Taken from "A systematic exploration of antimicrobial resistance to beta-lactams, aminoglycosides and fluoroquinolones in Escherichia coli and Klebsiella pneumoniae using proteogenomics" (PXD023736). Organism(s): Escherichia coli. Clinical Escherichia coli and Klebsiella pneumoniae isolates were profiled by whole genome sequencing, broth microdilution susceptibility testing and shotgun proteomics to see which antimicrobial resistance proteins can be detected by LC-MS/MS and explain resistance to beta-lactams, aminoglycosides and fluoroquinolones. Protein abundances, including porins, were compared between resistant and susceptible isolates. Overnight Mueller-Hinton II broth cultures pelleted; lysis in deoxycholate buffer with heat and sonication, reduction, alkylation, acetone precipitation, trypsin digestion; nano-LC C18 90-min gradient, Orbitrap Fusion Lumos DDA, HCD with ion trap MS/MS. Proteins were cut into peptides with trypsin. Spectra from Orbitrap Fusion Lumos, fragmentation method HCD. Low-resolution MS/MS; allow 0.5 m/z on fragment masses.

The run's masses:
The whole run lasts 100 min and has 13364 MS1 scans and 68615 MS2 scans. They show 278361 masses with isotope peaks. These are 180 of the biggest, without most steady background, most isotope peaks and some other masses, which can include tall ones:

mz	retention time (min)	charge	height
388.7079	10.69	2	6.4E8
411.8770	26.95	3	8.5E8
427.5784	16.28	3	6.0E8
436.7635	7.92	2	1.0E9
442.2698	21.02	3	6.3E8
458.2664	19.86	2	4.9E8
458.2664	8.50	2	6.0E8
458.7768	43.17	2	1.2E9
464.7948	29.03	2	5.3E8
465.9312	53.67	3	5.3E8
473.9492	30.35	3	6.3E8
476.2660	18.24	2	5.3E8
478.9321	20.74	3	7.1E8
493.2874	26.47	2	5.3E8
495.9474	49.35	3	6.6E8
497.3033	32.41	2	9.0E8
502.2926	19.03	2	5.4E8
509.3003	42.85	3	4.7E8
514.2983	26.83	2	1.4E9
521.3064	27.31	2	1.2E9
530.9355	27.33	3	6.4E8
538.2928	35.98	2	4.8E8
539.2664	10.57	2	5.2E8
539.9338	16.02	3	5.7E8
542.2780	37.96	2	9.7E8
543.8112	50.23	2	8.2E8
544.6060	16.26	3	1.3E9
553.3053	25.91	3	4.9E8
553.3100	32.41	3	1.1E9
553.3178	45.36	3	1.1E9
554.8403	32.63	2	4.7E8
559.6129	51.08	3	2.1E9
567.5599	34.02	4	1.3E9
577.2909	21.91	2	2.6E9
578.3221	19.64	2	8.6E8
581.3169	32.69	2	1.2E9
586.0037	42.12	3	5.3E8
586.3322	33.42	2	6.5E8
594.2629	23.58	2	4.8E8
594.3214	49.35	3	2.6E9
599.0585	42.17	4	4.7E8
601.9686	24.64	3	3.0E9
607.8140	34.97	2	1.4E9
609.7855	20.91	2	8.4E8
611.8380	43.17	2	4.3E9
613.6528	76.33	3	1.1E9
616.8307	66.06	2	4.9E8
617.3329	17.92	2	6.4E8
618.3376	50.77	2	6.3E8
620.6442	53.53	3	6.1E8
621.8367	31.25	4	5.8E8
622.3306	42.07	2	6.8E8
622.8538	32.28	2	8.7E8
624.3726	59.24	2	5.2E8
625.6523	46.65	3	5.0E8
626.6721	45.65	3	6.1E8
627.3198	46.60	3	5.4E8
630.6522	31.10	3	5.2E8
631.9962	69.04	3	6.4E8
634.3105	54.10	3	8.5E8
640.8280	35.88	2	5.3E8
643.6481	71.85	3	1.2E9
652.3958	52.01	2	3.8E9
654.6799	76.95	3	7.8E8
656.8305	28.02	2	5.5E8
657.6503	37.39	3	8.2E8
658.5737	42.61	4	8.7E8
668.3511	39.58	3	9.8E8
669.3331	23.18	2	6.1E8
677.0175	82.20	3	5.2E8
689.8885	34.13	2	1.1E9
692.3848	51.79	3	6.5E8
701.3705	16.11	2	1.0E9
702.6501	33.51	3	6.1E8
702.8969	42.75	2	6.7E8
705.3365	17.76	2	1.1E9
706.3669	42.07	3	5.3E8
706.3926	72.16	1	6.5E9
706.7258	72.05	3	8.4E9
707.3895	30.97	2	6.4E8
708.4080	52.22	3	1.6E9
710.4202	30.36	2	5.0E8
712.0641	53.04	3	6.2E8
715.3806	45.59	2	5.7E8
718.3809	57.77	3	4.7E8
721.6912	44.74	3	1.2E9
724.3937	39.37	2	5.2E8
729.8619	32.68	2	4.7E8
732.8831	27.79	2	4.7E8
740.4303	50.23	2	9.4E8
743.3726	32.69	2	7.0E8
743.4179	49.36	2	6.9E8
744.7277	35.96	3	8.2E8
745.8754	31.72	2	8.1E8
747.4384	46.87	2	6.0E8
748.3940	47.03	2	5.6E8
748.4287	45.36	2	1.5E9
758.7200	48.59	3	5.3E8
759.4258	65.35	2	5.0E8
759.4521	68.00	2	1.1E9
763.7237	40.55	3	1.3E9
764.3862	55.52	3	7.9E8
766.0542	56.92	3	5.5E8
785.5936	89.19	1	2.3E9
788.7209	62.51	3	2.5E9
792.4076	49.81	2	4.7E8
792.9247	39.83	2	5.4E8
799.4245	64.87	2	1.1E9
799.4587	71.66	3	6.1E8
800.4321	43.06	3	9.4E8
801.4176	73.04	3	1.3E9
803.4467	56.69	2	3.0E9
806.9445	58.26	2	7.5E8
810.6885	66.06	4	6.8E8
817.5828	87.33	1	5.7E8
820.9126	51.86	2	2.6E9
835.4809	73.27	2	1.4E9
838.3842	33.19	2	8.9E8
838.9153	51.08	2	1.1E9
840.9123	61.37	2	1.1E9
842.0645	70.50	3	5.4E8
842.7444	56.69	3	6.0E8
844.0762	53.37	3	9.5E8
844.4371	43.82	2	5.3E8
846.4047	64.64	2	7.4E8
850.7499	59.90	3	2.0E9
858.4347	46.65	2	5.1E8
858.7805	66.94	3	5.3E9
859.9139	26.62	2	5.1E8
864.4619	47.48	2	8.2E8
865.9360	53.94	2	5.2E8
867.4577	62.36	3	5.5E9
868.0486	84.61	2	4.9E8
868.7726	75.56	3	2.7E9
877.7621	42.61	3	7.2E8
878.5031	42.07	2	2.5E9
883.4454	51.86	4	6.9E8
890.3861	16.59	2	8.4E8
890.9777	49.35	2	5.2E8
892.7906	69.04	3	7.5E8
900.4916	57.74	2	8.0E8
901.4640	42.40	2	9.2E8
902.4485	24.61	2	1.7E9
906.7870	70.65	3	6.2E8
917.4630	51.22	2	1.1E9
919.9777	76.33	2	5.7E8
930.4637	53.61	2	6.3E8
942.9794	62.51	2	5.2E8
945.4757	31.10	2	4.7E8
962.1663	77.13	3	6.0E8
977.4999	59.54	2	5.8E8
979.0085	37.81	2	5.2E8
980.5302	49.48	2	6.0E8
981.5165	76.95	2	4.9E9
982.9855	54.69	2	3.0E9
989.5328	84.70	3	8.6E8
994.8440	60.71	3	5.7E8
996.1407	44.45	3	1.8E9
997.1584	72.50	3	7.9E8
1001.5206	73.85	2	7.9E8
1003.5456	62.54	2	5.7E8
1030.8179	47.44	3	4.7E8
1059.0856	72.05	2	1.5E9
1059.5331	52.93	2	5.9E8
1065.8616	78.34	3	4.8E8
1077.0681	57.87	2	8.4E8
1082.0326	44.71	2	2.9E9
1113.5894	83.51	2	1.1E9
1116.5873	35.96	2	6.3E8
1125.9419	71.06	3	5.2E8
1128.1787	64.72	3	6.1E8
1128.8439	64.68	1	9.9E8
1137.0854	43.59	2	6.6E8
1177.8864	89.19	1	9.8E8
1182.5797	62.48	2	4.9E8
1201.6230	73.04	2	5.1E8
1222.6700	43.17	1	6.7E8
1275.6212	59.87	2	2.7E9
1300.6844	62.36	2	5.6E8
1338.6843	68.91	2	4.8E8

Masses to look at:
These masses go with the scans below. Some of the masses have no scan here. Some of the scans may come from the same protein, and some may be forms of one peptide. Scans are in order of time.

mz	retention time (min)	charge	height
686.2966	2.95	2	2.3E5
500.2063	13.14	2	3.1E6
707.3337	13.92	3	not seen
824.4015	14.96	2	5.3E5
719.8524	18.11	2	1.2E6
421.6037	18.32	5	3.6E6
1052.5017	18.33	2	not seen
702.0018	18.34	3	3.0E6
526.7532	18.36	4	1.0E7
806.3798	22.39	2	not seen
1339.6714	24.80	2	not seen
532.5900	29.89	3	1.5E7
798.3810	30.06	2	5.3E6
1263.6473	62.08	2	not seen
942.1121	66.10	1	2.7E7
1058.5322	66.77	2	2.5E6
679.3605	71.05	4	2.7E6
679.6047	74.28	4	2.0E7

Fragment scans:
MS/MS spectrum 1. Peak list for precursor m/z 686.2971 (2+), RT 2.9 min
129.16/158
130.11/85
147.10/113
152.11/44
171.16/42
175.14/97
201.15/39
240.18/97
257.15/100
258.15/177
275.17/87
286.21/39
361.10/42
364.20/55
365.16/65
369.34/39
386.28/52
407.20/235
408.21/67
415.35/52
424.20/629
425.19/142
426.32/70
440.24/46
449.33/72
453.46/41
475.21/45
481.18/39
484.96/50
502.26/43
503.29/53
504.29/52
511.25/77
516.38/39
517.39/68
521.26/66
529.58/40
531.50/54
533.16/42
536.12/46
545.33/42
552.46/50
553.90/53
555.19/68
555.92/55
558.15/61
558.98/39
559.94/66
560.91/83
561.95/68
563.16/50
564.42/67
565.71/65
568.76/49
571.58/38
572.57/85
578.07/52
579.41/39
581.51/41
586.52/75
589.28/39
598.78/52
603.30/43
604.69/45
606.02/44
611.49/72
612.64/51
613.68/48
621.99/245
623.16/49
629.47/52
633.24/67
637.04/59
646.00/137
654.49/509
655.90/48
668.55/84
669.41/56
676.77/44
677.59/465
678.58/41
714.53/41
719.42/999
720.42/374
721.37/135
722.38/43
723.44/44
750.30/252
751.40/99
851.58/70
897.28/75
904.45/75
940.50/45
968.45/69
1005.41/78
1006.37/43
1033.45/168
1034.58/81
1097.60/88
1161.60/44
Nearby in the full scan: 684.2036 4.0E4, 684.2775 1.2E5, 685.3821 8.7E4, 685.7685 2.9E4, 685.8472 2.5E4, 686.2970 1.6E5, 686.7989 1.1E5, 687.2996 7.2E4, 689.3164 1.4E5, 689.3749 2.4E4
Leading candidate: REEYGDM[+15.9949]AEQK
Probability: 99%
Peak labels: {"147.10": "y1", "275.17": "y2", "475.21": "y4", "286.21": "b2", "750.30": "b6", "897.28": "b7", "968.45": "b8", "257.15": "y2-H2O", "386.28": "y3-H2O", "129.16": "a1 or y1-H2O", "258.15": "a2 or y2-NH3", "677.59": "prec-H2O^2", "751.40": "b6 M+1"}

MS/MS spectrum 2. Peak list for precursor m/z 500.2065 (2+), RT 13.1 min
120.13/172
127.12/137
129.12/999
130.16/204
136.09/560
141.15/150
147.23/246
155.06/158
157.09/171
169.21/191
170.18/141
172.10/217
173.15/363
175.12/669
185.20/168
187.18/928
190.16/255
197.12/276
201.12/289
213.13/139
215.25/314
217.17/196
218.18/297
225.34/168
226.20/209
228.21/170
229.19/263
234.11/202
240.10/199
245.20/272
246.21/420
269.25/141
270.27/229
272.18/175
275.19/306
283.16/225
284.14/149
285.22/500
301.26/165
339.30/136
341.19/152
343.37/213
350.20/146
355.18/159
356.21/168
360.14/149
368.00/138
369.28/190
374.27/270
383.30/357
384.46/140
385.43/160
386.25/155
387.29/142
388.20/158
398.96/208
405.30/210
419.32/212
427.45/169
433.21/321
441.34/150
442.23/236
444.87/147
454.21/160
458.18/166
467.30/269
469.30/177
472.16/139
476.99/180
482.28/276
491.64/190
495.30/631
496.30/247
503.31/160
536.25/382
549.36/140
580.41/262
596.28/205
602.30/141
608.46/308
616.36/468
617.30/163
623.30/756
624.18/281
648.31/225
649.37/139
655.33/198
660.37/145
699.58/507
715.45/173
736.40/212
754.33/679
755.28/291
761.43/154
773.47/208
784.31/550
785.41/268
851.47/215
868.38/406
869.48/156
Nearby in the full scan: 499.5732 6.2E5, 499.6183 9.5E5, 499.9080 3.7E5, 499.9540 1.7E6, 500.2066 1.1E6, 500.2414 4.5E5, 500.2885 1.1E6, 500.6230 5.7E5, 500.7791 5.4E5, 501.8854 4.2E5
Leading candidate: MNMSMTER
Probability: 99%
Peak labels: {"175.12": "y1", "405.30": "y3", "536.25": "y4", "623.30": "y5", "754.33": "y6", "868.38": "y7", "246.21": "b2", "157.09": "y1-H2O", "388.20": "y3-NH3", "360.14": "b3-NH3", "218.18": "a2", "624.18": "y5 M+1", "755.28": "y6 M+1", "869.48": "y7 M+1"}

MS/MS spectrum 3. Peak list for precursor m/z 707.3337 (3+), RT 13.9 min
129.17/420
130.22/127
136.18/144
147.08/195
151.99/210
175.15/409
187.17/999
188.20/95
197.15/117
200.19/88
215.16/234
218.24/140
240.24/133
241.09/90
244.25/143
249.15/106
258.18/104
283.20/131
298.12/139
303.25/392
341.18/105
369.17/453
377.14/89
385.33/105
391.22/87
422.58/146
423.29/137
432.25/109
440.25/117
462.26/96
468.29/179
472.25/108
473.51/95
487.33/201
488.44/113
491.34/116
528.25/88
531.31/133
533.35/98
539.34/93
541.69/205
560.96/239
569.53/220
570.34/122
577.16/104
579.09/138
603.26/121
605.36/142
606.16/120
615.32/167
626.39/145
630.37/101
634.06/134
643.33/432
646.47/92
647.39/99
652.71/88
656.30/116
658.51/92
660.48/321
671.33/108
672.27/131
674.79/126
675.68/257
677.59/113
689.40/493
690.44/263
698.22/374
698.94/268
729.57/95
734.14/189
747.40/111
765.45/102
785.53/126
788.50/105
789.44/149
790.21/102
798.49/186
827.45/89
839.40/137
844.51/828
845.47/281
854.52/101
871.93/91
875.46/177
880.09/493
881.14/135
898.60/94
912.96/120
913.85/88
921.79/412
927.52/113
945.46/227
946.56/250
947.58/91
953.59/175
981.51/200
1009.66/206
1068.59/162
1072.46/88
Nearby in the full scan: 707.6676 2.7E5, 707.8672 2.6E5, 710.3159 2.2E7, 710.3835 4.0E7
Leading candidate: TLM[+15.9949]YEFNHSHPSEVEKR
Probability: 99%
Peak labels: {"175.15": "y1", "303.25": "y2", "432.25": "y3", "531.31": "y4", "747.40": "y6", "844.51": "y7", "981.51": "y8", "491.34": "y8^2", "1068.59": "y9", "603.26": "y10^2", "734.14": "y12^2", "798.49": "y13^2", "880.09": "y14^2", "953.59": "y15^2", "215.16": "b2", "827.45": "y7-NH3", "197.15": "b2-H2O", "187.17": "a2", "660.48": "y5 or y11^2", "136.18": "imm(Y)", "845.47": "y7 M+1"}

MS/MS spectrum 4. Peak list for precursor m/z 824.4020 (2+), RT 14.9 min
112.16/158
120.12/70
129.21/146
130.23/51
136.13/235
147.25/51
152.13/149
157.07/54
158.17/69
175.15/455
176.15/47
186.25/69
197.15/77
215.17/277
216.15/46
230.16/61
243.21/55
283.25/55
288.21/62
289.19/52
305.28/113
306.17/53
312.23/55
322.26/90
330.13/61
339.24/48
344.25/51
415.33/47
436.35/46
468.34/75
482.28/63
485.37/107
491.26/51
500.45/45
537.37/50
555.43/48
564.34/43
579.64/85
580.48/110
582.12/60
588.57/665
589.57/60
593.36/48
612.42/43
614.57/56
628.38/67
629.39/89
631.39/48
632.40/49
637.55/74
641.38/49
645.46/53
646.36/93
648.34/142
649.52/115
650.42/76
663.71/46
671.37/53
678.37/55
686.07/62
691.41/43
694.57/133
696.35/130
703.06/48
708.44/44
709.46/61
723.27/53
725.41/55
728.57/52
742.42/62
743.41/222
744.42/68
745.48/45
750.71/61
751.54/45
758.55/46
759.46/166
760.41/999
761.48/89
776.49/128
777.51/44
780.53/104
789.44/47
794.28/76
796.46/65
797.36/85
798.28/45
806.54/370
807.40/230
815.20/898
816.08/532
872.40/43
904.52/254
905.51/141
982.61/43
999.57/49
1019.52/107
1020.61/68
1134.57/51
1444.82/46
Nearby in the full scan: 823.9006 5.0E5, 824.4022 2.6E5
Leading candidate: EINDRDKQYYFR at M+1
Probability: 99%
Peak labels: {"175.15": "y1", "322.26": "y2", "485.37": "y3", "648.34": "y4", "776.49": "y5", "904.52": "y6", "1019.52": "y7", "588.57": "y8^2", "243.21": "b2", "628.38": "b5", "743.41": "b6", "999.57": "b8", "157.07": "y1-H2O", "158.17": "y1-NH3", "305.28": "y2-NH3", "468.34": "y3-NH3", "631.39": "y4-NH3", "339.24": "b3-H2O", "725.41": "b6-H2O", "215.17": "a2", "1134.57": "a9", "759.46": "y11^2 or y5-NH3", "815.20": "prec-H2O^2", "120.12": "imm(F)", "136.13": "imm(Y)", "744.42": "b6 M+1", "777.51": "y5 M+1", "905.51": "y6 M+1", "1020.61": "y7 M+1"}

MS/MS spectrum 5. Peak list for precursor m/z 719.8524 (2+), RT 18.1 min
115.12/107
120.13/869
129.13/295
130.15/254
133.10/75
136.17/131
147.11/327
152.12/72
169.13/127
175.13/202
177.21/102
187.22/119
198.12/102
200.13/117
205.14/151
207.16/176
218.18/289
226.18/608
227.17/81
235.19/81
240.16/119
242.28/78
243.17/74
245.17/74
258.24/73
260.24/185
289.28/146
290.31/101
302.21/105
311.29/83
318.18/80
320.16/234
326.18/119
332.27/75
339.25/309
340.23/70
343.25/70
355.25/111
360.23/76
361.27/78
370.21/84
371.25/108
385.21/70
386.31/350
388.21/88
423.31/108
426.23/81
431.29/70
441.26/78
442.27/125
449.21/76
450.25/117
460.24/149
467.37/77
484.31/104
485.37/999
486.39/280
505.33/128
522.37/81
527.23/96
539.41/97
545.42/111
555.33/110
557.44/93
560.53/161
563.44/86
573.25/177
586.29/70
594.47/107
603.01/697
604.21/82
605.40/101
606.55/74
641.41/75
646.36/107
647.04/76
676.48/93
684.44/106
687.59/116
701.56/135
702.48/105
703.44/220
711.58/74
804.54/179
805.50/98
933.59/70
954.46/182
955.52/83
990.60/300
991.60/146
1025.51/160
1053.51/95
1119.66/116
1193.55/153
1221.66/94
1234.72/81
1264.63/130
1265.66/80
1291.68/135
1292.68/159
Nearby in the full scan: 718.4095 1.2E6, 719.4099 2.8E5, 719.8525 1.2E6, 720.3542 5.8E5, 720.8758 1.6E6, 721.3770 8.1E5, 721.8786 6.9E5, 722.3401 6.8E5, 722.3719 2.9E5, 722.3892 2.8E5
Leading candidate: FGDEGEYRVPAAK
Probability: 99%
Peak labels: {"147.11": "y1", "218.18": "y2", "289.28": "y3", "386.31": "y4", "485.37": "y5", "641.41": "y6", "804.54": "y7", "933.59": "y8", "990.60": "y9", "1119.66": "y10", "560.53": "y10^2", "1234.72": "y11", "1291.68": "y12", "646.36": "y12^2", "205.14": "b2", "320.16": "b3", "449.21": "b4", "954.46": "b8", "1053.51": "b9", "1221.66": "b11", "1292.68": "b12", "129.13": "y1-H2O", "187.22": "b2-H2O", "302.21": "b3-H2O", "431.29": "b4-H2O", "177.21": "a2", "1025.51": "a9", "1264.63": "a12", "136.17": "imm(Y)", "486.39": "y5 M+1", "805.50": "y7 M+1", "955.52": "b8 M+1", "991.60": "y9 M+1"}

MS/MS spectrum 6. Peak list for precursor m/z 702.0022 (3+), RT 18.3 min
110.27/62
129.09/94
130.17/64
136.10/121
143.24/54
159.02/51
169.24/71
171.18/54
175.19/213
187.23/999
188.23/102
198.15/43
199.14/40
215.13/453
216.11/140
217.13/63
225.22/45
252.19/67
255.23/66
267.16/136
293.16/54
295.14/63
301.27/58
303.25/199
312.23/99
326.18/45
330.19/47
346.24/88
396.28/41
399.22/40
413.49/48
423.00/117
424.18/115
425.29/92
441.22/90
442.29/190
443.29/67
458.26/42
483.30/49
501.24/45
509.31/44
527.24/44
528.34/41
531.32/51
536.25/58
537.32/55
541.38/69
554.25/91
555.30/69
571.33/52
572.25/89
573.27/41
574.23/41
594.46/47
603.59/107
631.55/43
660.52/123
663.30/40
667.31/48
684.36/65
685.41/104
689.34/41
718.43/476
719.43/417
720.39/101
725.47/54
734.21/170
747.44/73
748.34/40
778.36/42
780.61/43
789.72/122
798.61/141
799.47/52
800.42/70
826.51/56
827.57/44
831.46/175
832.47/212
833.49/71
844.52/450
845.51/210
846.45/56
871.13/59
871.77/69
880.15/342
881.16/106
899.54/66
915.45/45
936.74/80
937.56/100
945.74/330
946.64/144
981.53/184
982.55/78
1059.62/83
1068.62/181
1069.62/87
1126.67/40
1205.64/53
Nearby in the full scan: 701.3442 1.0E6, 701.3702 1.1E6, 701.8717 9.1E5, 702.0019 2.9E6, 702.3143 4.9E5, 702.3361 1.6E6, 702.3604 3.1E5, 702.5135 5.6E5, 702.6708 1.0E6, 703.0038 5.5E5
Relative to scan 3, the neutral mass is about 15.99 Da lighter. Recurring here: scan 3's y6, y7, y8, y9, y10^2, y12^2, y13^2 and y14^2. Moved by the same mass, divided by the ion's charge: that scan's y15^2 to 945.74.
Leading candidate: TLMYEFNHSHPSEVEKR
Probability: 99%
Peak labels: {"175.19": "y1", "303.25": "y2", "531.32": "y4", "747.44": "y6", "844.52": "y7", "423.00": "y7^2", "981.53": "y8", "1068.62": "y9", "1205.64": "y10", "603.59": "y10^2", "734.21": "y12^2", "798.61": "y13^2", "880.15": "y14^2", "945.74": "y15^2", "215.13": "b2", "346.24": "b3", "509.31": "b4", "899.54": "b7", "826.51": "y7-H2O", "187.23": "a2", "660.52": "y5 or y11^2", "110.27": "imm(H)", "136.10": "imm(Y)", "748.34": "y6 M+1", "845.51": "y7 M+1", "982.55": "y8 M+1", "1069.62": "y9 M+1"}

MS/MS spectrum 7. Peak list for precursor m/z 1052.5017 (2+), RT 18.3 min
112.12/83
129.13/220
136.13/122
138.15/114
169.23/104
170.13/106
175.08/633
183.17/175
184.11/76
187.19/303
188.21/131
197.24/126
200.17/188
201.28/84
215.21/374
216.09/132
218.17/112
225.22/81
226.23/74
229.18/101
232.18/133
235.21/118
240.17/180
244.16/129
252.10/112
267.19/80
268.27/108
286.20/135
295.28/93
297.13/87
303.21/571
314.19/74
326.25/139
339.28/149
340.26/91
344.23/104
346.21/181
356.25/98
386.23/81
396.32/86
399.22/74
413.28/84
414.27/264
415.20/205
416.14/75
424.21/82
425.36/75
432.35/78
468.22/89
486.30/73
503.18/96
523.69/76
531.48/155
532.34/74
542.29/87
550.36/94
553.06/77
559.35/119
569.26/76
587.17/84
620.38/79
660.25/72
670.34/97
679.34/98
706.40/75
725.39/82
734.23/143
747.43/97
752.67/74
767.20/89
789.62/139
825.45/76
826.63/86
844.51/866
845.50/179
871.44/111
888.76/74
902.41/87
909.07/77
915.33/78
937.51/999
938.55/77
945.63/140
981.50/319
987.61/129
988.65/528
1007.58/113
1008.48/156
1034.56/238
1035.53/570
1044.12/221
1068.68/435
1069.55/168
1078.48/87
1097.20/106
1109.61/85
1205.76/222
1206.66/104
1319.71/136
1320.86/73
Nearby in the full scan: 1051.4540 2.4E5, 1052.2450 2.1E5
Same neutral mass as scan 6, at another charge and at about the same time. The peaks in common include that scan's y2, y4, y6, y7, y8, y9, y10 and y15^2.
Leading candidate: TLMYEFNHSHPSEVEKR
Probability: 99%
Peak labels: {"175.08": "y1", "303.21": "y2", "432.35": "y3", "531.48": "y4", "747.43": "y6", "844.51": "y7", "981.50": "y8", "1068.68": "y9", "1205.76": "y10", "1319.71": "y11", "945.63": "y15^2", "215.21": "b2", "346.21": "b3", "286.20": "y2-NH3", "414.27": "y3-H2O", "197.24": "b2-H2O", "620.38": "b5-H2O", "187.19": "a2", "871.44": "a7", "136.13": "imm(Y)", "532.34": "y4 M+1", "845.50": "y7 M+1", "1069.55": "y9 M+1", "1206.66": "y10 M+1", "1320.86": "y11 M+1"}

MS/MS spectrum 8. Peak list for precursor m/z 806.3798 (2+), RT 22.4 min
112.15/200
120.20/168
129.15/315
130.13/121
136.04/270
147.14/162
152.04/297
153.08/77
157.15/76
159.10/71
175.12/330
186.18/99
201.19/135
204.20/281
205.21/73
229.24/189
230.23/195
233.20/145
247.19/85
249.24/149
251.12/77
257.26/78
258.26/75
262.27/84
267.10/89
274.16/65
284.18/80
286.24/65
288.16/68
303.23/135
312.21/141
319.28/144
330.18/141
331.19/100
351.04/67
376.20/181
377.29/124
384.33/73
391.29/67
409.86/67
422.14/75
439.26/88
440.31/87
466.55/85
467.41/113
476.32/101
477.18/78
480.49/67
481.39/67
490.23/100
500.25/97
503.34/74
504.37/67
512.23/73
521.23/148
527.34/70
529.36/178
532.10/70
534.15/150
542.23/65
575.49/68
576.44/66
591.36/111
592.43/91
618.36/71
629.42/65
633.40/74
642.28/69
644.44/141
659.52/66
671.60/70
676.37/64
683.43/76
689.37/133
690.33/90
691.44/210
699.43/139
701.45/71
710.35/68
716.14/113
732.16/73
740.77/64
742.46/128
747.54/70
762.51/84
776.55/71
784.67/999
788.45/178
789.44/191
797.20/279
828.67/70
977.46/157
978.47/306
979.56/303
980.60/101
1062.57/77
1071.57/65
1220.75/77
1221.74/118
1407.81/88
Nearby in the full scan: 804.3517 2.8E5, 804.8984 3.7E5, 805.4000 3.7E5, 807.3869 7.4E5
Leading candidate: LFTDM[+15.9949]C[+57.0215]EGLPEKR
Probability: 99%
Peak labels: {"175.12": "y1", "303.23": "y2", "529.36": "y4", "642.28": "y5", "699.43": "y6", "828.67": "y7", "676.37": "y11^2", "784.67": "b6", "157.15": "y1-H2O", "286.24": "y2-NH3", "512.23": "y4-NH3", "233.20": "a2", "120.20": "imm(F)"}

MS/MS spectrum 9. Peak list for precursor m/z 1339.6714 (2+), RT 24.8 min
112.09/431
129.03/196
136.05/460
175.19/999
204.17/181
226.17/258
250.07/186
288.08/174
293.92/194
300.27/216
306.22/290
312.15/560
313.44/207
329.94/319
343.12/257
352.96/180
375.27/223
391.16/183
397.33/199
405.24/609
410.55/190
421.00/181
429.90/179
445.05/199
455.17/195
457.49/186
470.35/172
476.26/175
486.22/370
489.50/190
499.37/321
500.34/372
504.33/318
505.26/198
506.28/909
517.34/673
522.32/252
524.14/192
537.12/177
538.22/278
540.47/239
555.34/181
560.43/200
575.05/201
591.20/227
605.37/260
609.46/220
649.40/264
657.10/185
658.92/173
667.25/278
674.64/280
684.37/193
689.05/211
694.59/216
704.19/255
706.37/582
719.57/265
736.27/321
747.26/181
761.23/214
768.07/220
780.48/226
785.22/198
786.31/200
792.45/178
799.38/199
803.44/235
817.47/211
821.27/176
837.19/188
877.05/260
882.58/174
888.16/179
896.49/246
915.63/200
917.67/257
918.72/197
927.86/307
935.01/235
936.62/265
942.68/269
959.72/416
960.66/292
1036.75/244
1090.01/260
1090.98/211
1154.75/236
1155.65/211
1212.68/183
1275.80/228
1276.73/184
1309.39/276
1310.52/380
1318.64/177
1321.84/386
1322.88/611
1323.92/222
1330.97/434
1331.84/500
Leading candidate: KLEEHGMTQLGENHDITLDVSRR
Probability: 90%
Peak labels: {"175.19": "y1", "517.34": "y4", "959.72": "y8", "877.05": "y15^2", "927.86": "y16^2", "1154.75": "y20^2", "1275.80": "y22^2", "500.34": "b4", "694.59": "b6", "609.46": "a5", "1330.97": "prec-H2O^2", "960.66": "y8 M+1"}

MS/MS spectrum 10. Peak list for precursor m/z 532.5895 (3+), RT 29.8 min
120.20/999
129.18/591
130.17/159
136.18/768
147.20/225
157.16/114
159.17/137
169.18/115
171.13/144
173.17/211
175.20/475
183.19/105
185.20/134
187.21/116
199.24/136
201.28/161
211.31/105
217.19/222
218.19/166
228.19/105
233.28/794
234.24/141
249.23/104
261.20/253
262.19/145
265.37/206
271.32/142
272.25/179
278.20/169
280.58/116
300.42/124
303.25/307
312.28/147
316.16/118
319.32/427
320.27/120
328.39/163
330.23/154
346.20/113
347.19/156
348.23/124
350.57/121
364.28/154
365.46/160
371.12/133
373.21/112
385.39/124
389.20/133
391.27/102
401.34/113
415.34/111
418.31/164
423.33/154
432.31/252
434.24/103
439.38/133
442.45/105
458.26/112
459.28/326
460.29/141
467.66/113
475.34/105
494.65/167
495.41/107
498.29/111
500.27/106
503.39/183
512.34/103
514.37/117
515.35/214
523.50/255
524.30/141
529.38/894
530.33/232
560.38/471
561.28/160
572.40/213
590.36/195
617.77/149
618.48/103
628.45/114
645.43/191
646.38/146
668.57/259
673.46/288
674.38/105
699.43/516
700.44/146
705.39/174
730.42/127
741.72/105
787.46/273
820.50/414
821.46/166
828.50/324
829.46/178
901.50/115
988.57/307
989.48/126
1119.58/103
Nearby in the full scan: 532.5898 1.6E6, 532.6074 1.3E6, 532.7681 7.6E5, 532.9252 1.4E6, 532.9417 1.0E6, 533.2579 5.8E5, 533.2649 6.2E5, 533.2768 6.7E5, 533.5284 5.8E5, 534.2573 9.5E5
Against scan 8, the neutral mass is about 16.00 Da lighter. Recurring here: scan 8's y1, y2, y4, y6 and y7. Shifted by that mass, divided by the ion's charge: scan 8's y11^2 to 668.57.
Leading candidate: LFTDMC[+57.0215]EGLPEKR
Probability: 99%
Peak labels: {"175.20": "y1", "303.25": "y2", "432.31": "y3", "529.38": "y4", "699.43": "y6", "828.50": "y7", "988.57": "y8", "1119.58": "y9", "560.38": "y9^2", "617.77": "y10^2", "668.57": "y11^2", "261.20": "b2", "157.16": "y1-H2O", "512.34": "y4-NH3", "459.28": "b4-H2O", "233.28": "a2", "120.20": "imm(F)", "530.33": "y4 M+1", "700.44": "y6 M+1", "829.46": "y7 M+1", "989.48": "y8 M+1"}

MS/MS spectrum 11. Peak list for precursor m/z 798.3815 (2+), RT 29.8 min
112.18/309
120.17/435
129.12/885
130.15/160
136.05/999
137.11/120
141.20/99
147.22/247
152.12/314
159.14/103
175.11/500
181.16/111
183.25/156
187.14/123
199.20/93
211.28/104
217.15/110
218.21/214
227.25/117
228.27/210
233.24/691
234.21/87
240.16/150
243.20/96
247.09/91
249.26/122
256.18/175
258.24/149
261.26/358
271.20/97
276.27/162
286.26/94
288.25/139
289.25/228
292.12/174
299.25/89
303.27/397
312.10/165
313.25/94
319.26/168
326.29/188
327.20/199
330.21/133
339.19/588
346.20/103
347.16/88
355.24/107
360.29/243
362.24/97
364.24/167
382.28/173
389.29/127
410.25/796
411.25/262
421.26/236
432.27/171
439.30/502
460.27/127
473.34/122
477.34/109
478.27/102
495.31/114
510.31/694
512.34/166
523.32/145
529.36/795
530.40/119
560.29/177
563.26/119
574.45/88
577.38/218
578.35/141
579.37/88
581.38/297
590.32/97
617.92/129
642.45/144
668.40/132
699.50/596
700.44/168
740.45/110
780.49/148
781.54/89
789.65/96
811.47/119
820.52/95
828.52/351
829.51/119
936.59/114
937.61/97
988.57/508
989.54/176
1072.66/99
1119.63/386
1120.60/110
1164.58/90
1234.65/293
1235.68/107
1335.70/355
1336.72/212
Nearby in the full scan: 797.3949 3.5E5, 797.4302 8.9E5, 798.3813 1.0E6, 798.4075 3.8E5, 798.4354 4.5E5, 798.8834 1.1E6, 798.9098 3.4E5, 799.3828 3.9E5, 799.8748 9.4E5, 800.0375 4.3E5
The same neutral mass as scan 10, at another charge and at about the same time. Recurring here: scan 10's y3, y4, y6, y7, y8, y9, y10^2 and y11^2.
Leading candidate: LFTDMC[+57.0215]EGLPEKR
Probability: 99%
Peak labels: {"175.11": "y1", "303.27": "y2", "432.27": "y3", "529.36": "y4", "642.45": "y5", "699.50": "y6", "828.52": "y7", "988.57": "y8", "1119.63": "y9", "1234.65": "y10", "617.92": "y10^2", "1335.70": "y11", "668.40": "y11^2", "261.26": "b2", "362.24": "b3", "477.34": "b4", "1164.58": "b10", "286.26": "y2-NH3", "512.34": "y4-NH3", "811.47": "y7-NH3", "243.20": "b2-H2O", "590.32": "b5-H2O", "233.24": "a2", "789.65": "prec-H2O^2", "120.17": "imm(F)", "530.40": "y4 M+1", "700.44": "y6 M+1", "829.51": "y7 M+1", "989.54": "y8 M+1", "1120.60": "y9 M+1", "1235.68": "y10 M+1", "1336.72": "y11 M+1"}

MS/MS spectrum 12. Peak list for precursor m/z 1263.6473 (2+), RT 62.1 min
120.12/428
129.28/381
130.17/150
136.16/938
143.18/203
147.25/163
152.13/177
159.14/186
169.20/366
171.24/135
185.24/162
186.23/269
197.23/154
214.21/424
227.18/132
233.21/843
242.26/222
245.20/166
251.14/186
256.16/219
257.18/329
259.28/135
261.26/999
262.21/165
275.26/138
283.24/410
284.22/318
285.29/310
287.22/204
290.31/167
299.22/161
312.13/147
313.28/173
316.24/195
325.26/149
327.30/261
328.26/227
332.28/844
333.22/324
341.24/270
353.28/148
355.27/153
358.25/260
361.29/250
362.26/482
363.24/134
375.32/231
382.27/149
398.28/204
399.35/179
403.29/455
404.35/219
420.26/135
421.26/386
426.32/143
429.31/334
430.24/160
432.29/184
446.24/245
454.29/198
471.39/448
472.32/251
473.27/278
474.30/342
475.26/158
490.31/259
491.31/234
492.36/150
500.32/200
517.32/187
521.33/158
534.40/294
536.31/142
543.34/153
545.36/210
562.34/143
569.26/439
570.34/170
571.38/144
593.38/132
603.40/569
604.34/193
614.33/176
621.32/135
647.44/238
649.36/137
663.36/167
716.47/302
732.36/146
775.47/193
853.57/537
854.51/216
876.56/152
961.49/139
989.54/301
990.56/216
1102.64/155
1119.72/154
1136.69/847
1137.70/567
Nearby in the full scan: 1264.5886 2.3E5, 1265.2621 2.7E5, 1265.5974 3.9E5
Leading candidate: FIAAAANYPENIDPWHILQTGGK
Probability: 99%
Peak labels: {"147.25": "y1", "362.26": "y4", "490.31": "y5", "603.40": "y6", "716.47": "y7", "853.57": "y8", "1136.69": "y10", "332.28": "b3", "403.29": "b4", "474.30": "b5", "545.36": "b6", "473.27": "y5-NH3", "233.21": "a2", "375.32": "a4", "446.24": "a5", "517.32": "a6", "261.26": "y3 or b2", "136.16": "imm(Y)", "159.14": "imm(W)", "363.24": "y4 M+1", "604.34": "y6 M+1", "854.51": "y8 M+1", "1137.70": "y10 M+1"}

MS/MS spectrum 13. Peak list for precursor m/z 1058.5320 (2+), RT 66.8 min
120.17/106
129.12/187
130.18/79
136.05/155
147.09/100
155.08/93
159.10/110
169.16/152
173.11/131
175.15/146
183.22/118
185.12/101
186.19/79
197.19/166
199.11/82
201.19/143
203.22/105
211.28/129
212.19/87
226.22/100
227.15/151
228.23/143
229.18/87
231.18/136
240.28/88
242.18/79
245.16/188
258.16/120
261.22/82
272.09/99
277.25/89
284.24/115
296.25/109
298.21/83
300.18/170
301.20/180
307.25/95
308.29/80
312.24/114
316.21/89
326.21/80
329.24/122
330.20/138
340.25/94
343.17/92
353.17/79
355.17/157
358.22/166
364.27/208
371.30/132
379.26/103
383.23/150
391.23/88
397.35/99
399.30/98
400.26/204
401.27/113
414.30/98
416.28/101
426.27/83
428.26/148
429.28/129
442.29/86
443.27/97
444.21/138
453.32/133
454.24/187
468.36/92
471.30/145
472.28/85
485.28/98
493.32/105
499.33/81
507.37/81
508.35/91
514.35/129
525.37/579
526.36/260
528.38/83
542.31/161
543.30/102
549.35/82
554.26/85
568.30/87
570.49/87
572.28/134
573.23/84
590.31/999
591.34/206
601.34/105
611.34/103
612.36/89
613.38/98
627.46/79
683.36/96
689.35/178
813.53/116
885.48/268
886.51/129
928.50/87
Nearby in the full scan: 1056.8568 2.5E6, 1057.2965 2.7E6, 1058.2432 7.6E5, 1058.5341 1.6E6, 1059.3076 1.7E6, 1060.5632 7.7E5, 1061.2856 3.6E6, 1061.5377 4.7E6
Leading candidate: VQGDVAAWFGSLPVVPEGC[+57.0215]K
Probability: 99%
Peak labels: {"147.09": "y1", "307.25": "y2", "364.27": "y3", "493.32": "y4", "590.31": "y5", "689.35": "y6", "885.48": "y8", "228.23": "b2", "400.26": "b4", "499.33": "b5", "129.12": "y1-H2O", "383.23": "b4-NH3", "471.30": "a5", "542.31": "a6", "613.38": "a7", "120.17": "imm(F)", "159.10": "imm(W)", "591.34": "y5 M+1", "886.51": "y8 M+1"}

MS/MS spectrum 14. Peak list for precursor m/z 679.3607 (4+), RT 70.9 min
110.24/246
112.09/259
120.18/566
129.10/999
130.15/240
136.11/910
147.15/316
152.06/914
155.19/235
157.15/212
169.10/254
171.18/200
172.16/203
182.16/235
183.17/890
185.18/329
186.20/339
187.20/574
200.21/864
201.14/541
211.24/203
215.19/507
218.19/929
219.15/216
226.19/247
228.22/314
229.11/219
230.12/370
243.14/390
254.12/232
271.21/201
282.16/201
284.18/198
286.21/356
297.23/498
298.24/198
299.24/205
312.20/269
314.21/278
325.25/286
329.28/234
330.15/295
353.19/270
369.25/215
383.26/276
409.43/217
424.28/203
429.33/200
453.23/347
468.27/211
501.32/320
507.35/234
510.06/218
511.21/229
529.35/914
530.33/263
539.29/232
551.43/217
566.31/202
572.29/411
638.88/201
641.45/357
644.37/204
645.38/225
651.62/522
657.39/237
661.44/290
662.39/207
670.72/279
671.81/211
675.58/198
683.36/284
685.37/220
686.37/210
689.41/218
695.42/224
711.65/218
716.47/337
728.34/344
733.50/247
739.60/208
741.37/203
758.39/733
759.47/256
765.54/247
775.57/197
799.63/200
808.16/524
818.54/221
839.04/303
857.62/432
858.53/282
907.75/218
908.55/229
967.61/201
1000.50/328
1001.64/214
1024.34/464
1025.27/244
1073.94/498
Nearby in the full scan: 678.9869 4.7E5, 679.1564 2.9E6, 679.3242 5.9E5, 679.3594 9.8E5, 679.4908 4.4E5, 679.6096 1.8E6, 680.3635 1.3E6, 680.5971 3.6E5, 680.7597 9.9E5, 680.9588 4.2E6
Leading candidate: QVANGVVDAFVHTVEQYVTKPVDAK
Probability: 99%
Peak labels: {"147.15": "y1", "218.19": "y2", "529.35": "y5", "657.39": "y6", "758.39": "y7", "739.60": "y13^2", "808.16": "y14^2", "572.29": "y15^3", "1024.34": "y18^2", "1073.94": "y19^2", "716.47": "y19^3", "228.22": "b2", "299.24": "b3", "129.10": "y1-H2O", "282.16": "b3-NH3", "271.21": "a3", "200.21": "a2 or y2-H2O", "857.62": "y8 or y15^2", "110.24": "imm(H)", "120.18": "imm(F)", "136.11": "imm(Y)", "530.33": "y5 M+1", "759.47": "y7 M+1"}

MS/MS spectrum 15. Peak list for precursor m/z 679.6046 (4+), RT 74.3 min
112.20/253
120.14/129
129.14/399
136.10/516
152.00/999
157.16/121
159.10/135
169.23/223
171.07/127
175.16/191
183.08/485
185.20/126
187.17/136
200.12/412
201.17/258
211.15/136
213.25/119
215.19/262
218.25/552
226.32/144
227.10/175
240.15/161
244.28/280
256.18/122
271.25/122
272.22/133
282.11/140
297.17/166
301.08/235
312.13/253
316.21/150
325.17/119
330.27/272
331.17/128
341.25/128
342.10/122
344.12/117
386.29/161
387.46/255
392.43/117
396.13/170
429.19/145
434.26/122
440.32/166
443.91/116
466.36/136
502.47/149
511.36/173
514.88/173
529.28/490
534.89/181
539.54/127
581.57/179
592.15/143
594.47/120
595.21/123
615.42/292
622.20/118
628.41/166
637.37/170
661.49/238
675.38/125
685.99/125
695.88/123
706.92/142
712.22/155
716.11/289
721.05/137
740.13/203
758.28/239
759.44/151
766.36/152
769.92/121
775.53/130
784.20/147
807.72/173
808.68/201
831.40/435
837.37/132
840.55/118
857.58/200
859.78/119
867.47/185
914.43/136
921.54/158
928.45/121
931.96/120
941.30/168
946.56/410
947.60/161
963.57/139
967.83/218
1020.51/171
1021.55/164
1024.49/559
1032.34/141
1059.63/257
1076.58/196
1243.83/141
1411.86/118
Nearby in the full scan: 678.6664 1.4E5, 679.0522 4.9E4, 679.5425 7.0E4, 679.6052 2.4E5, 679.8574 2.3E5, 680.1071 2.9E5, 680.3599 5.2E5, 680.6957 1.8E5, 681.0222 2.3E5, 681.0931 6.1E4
Leading candidate: Q[+0.9840]VANGVVDAFVHTVEQYVTKPVDAK
Probability: 35%
Also possible: QVANGVVDAFVHTVEQ[+0.9840]YVTKPVDAK - 25%; QVAN[+0.9840]GVVDAFVHTVEQYVTKPVDAK - 20%
The peaks do not settle the modification site.
Peak labels for the leading candidate: {"218.25": "y2", "529.28": "y5", "758.28": "y7", "1020.51": "y9", "1024.49": "y18^2", "129.14": "y1-H2O", "200.12": "y2-H2O", "211.15": "b2-H2O", "282.11": "b3-H2O", "396.13": "b4-H2O", "766.36": "b8-H2O", "837.37": "b9-H2O", "272.22": "a3", "784.20": "b8 or b15^2", "857.58": "y8 or y15^2", "675.38": "prec-H2O^4", "120.14": "imm(F)", "136.10": "imm(Y)", "759.44": "y7 M+1"}

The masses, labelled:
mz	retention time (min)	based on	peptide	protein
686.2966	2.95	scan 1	REEYGDM[+15.9949]AEQK	sdaC
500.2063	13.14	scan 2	MNMSMTER	lacA
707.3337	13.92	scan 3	TLM[+15.9949]YEFNHSHPSEVEKR	a variant or close relative of lacA
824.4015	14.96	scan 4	EINDRDKQYYFR at M+1	lacA
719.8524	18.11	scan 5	FGDEGEYRVPAAK	treC
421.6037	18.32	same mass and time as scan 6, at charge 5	TLMYEFNHSHPSEVEKR	a variant or close relative of lacA
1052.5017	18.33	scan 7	TLMYEFNHSHPSEVEKR	a variant or close relative of lacA
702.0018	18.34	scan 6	TLMYEFNHSHPSEVEKR	a variant or close relative of lacA
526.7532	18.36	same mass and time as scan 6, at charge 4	TLMYEFNHSHPSEVEKR	a variant or close relative of lacA
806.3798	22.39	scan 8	LFTDM[+15.9949]C[+57.0215]EGLPEKR	lacA
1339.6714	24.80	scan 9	KLEEHGMTQLGENHDITLDVSRR	yqhD
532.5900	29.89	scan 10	LFTDMC[+57.0215]EGLPEKR	lacA
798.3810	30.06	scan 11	LFTDMC[+57.0215]EGLPEKR	lacA
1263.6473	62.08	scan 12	FIAAAANYPENIDPWHILQTGGK	yqhD
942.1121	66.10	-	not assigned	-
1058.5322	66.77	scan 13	VQGDVAAWFGSLPVVPEGC[+57.0215]K	ydcS
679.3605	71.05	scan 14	QVANGVVDAFVHTVEQYVTKPVDAK	yqhD
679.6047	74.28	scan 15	Q[+0.9840]VANGVVDAFVHTVEQYVTKPVDAK (only a guess)	yqhD, if the peptide is right

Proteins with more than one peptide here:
- Scans 2, 3, 4, 6, 7, 8, 10 and 11: 4 peptides of Acetyltransferase (lacA, A0A9Q6ZFH0) or of its close relatives.
- Scans 9, 12 and 14: 3 peptides of NADPH-dependent aldehyde reductase YqhD (yqhD, Q46856). These scans cover residues 103-125, 187-211 and 359-381 of its 387 residues. Scan 15 may belong here too.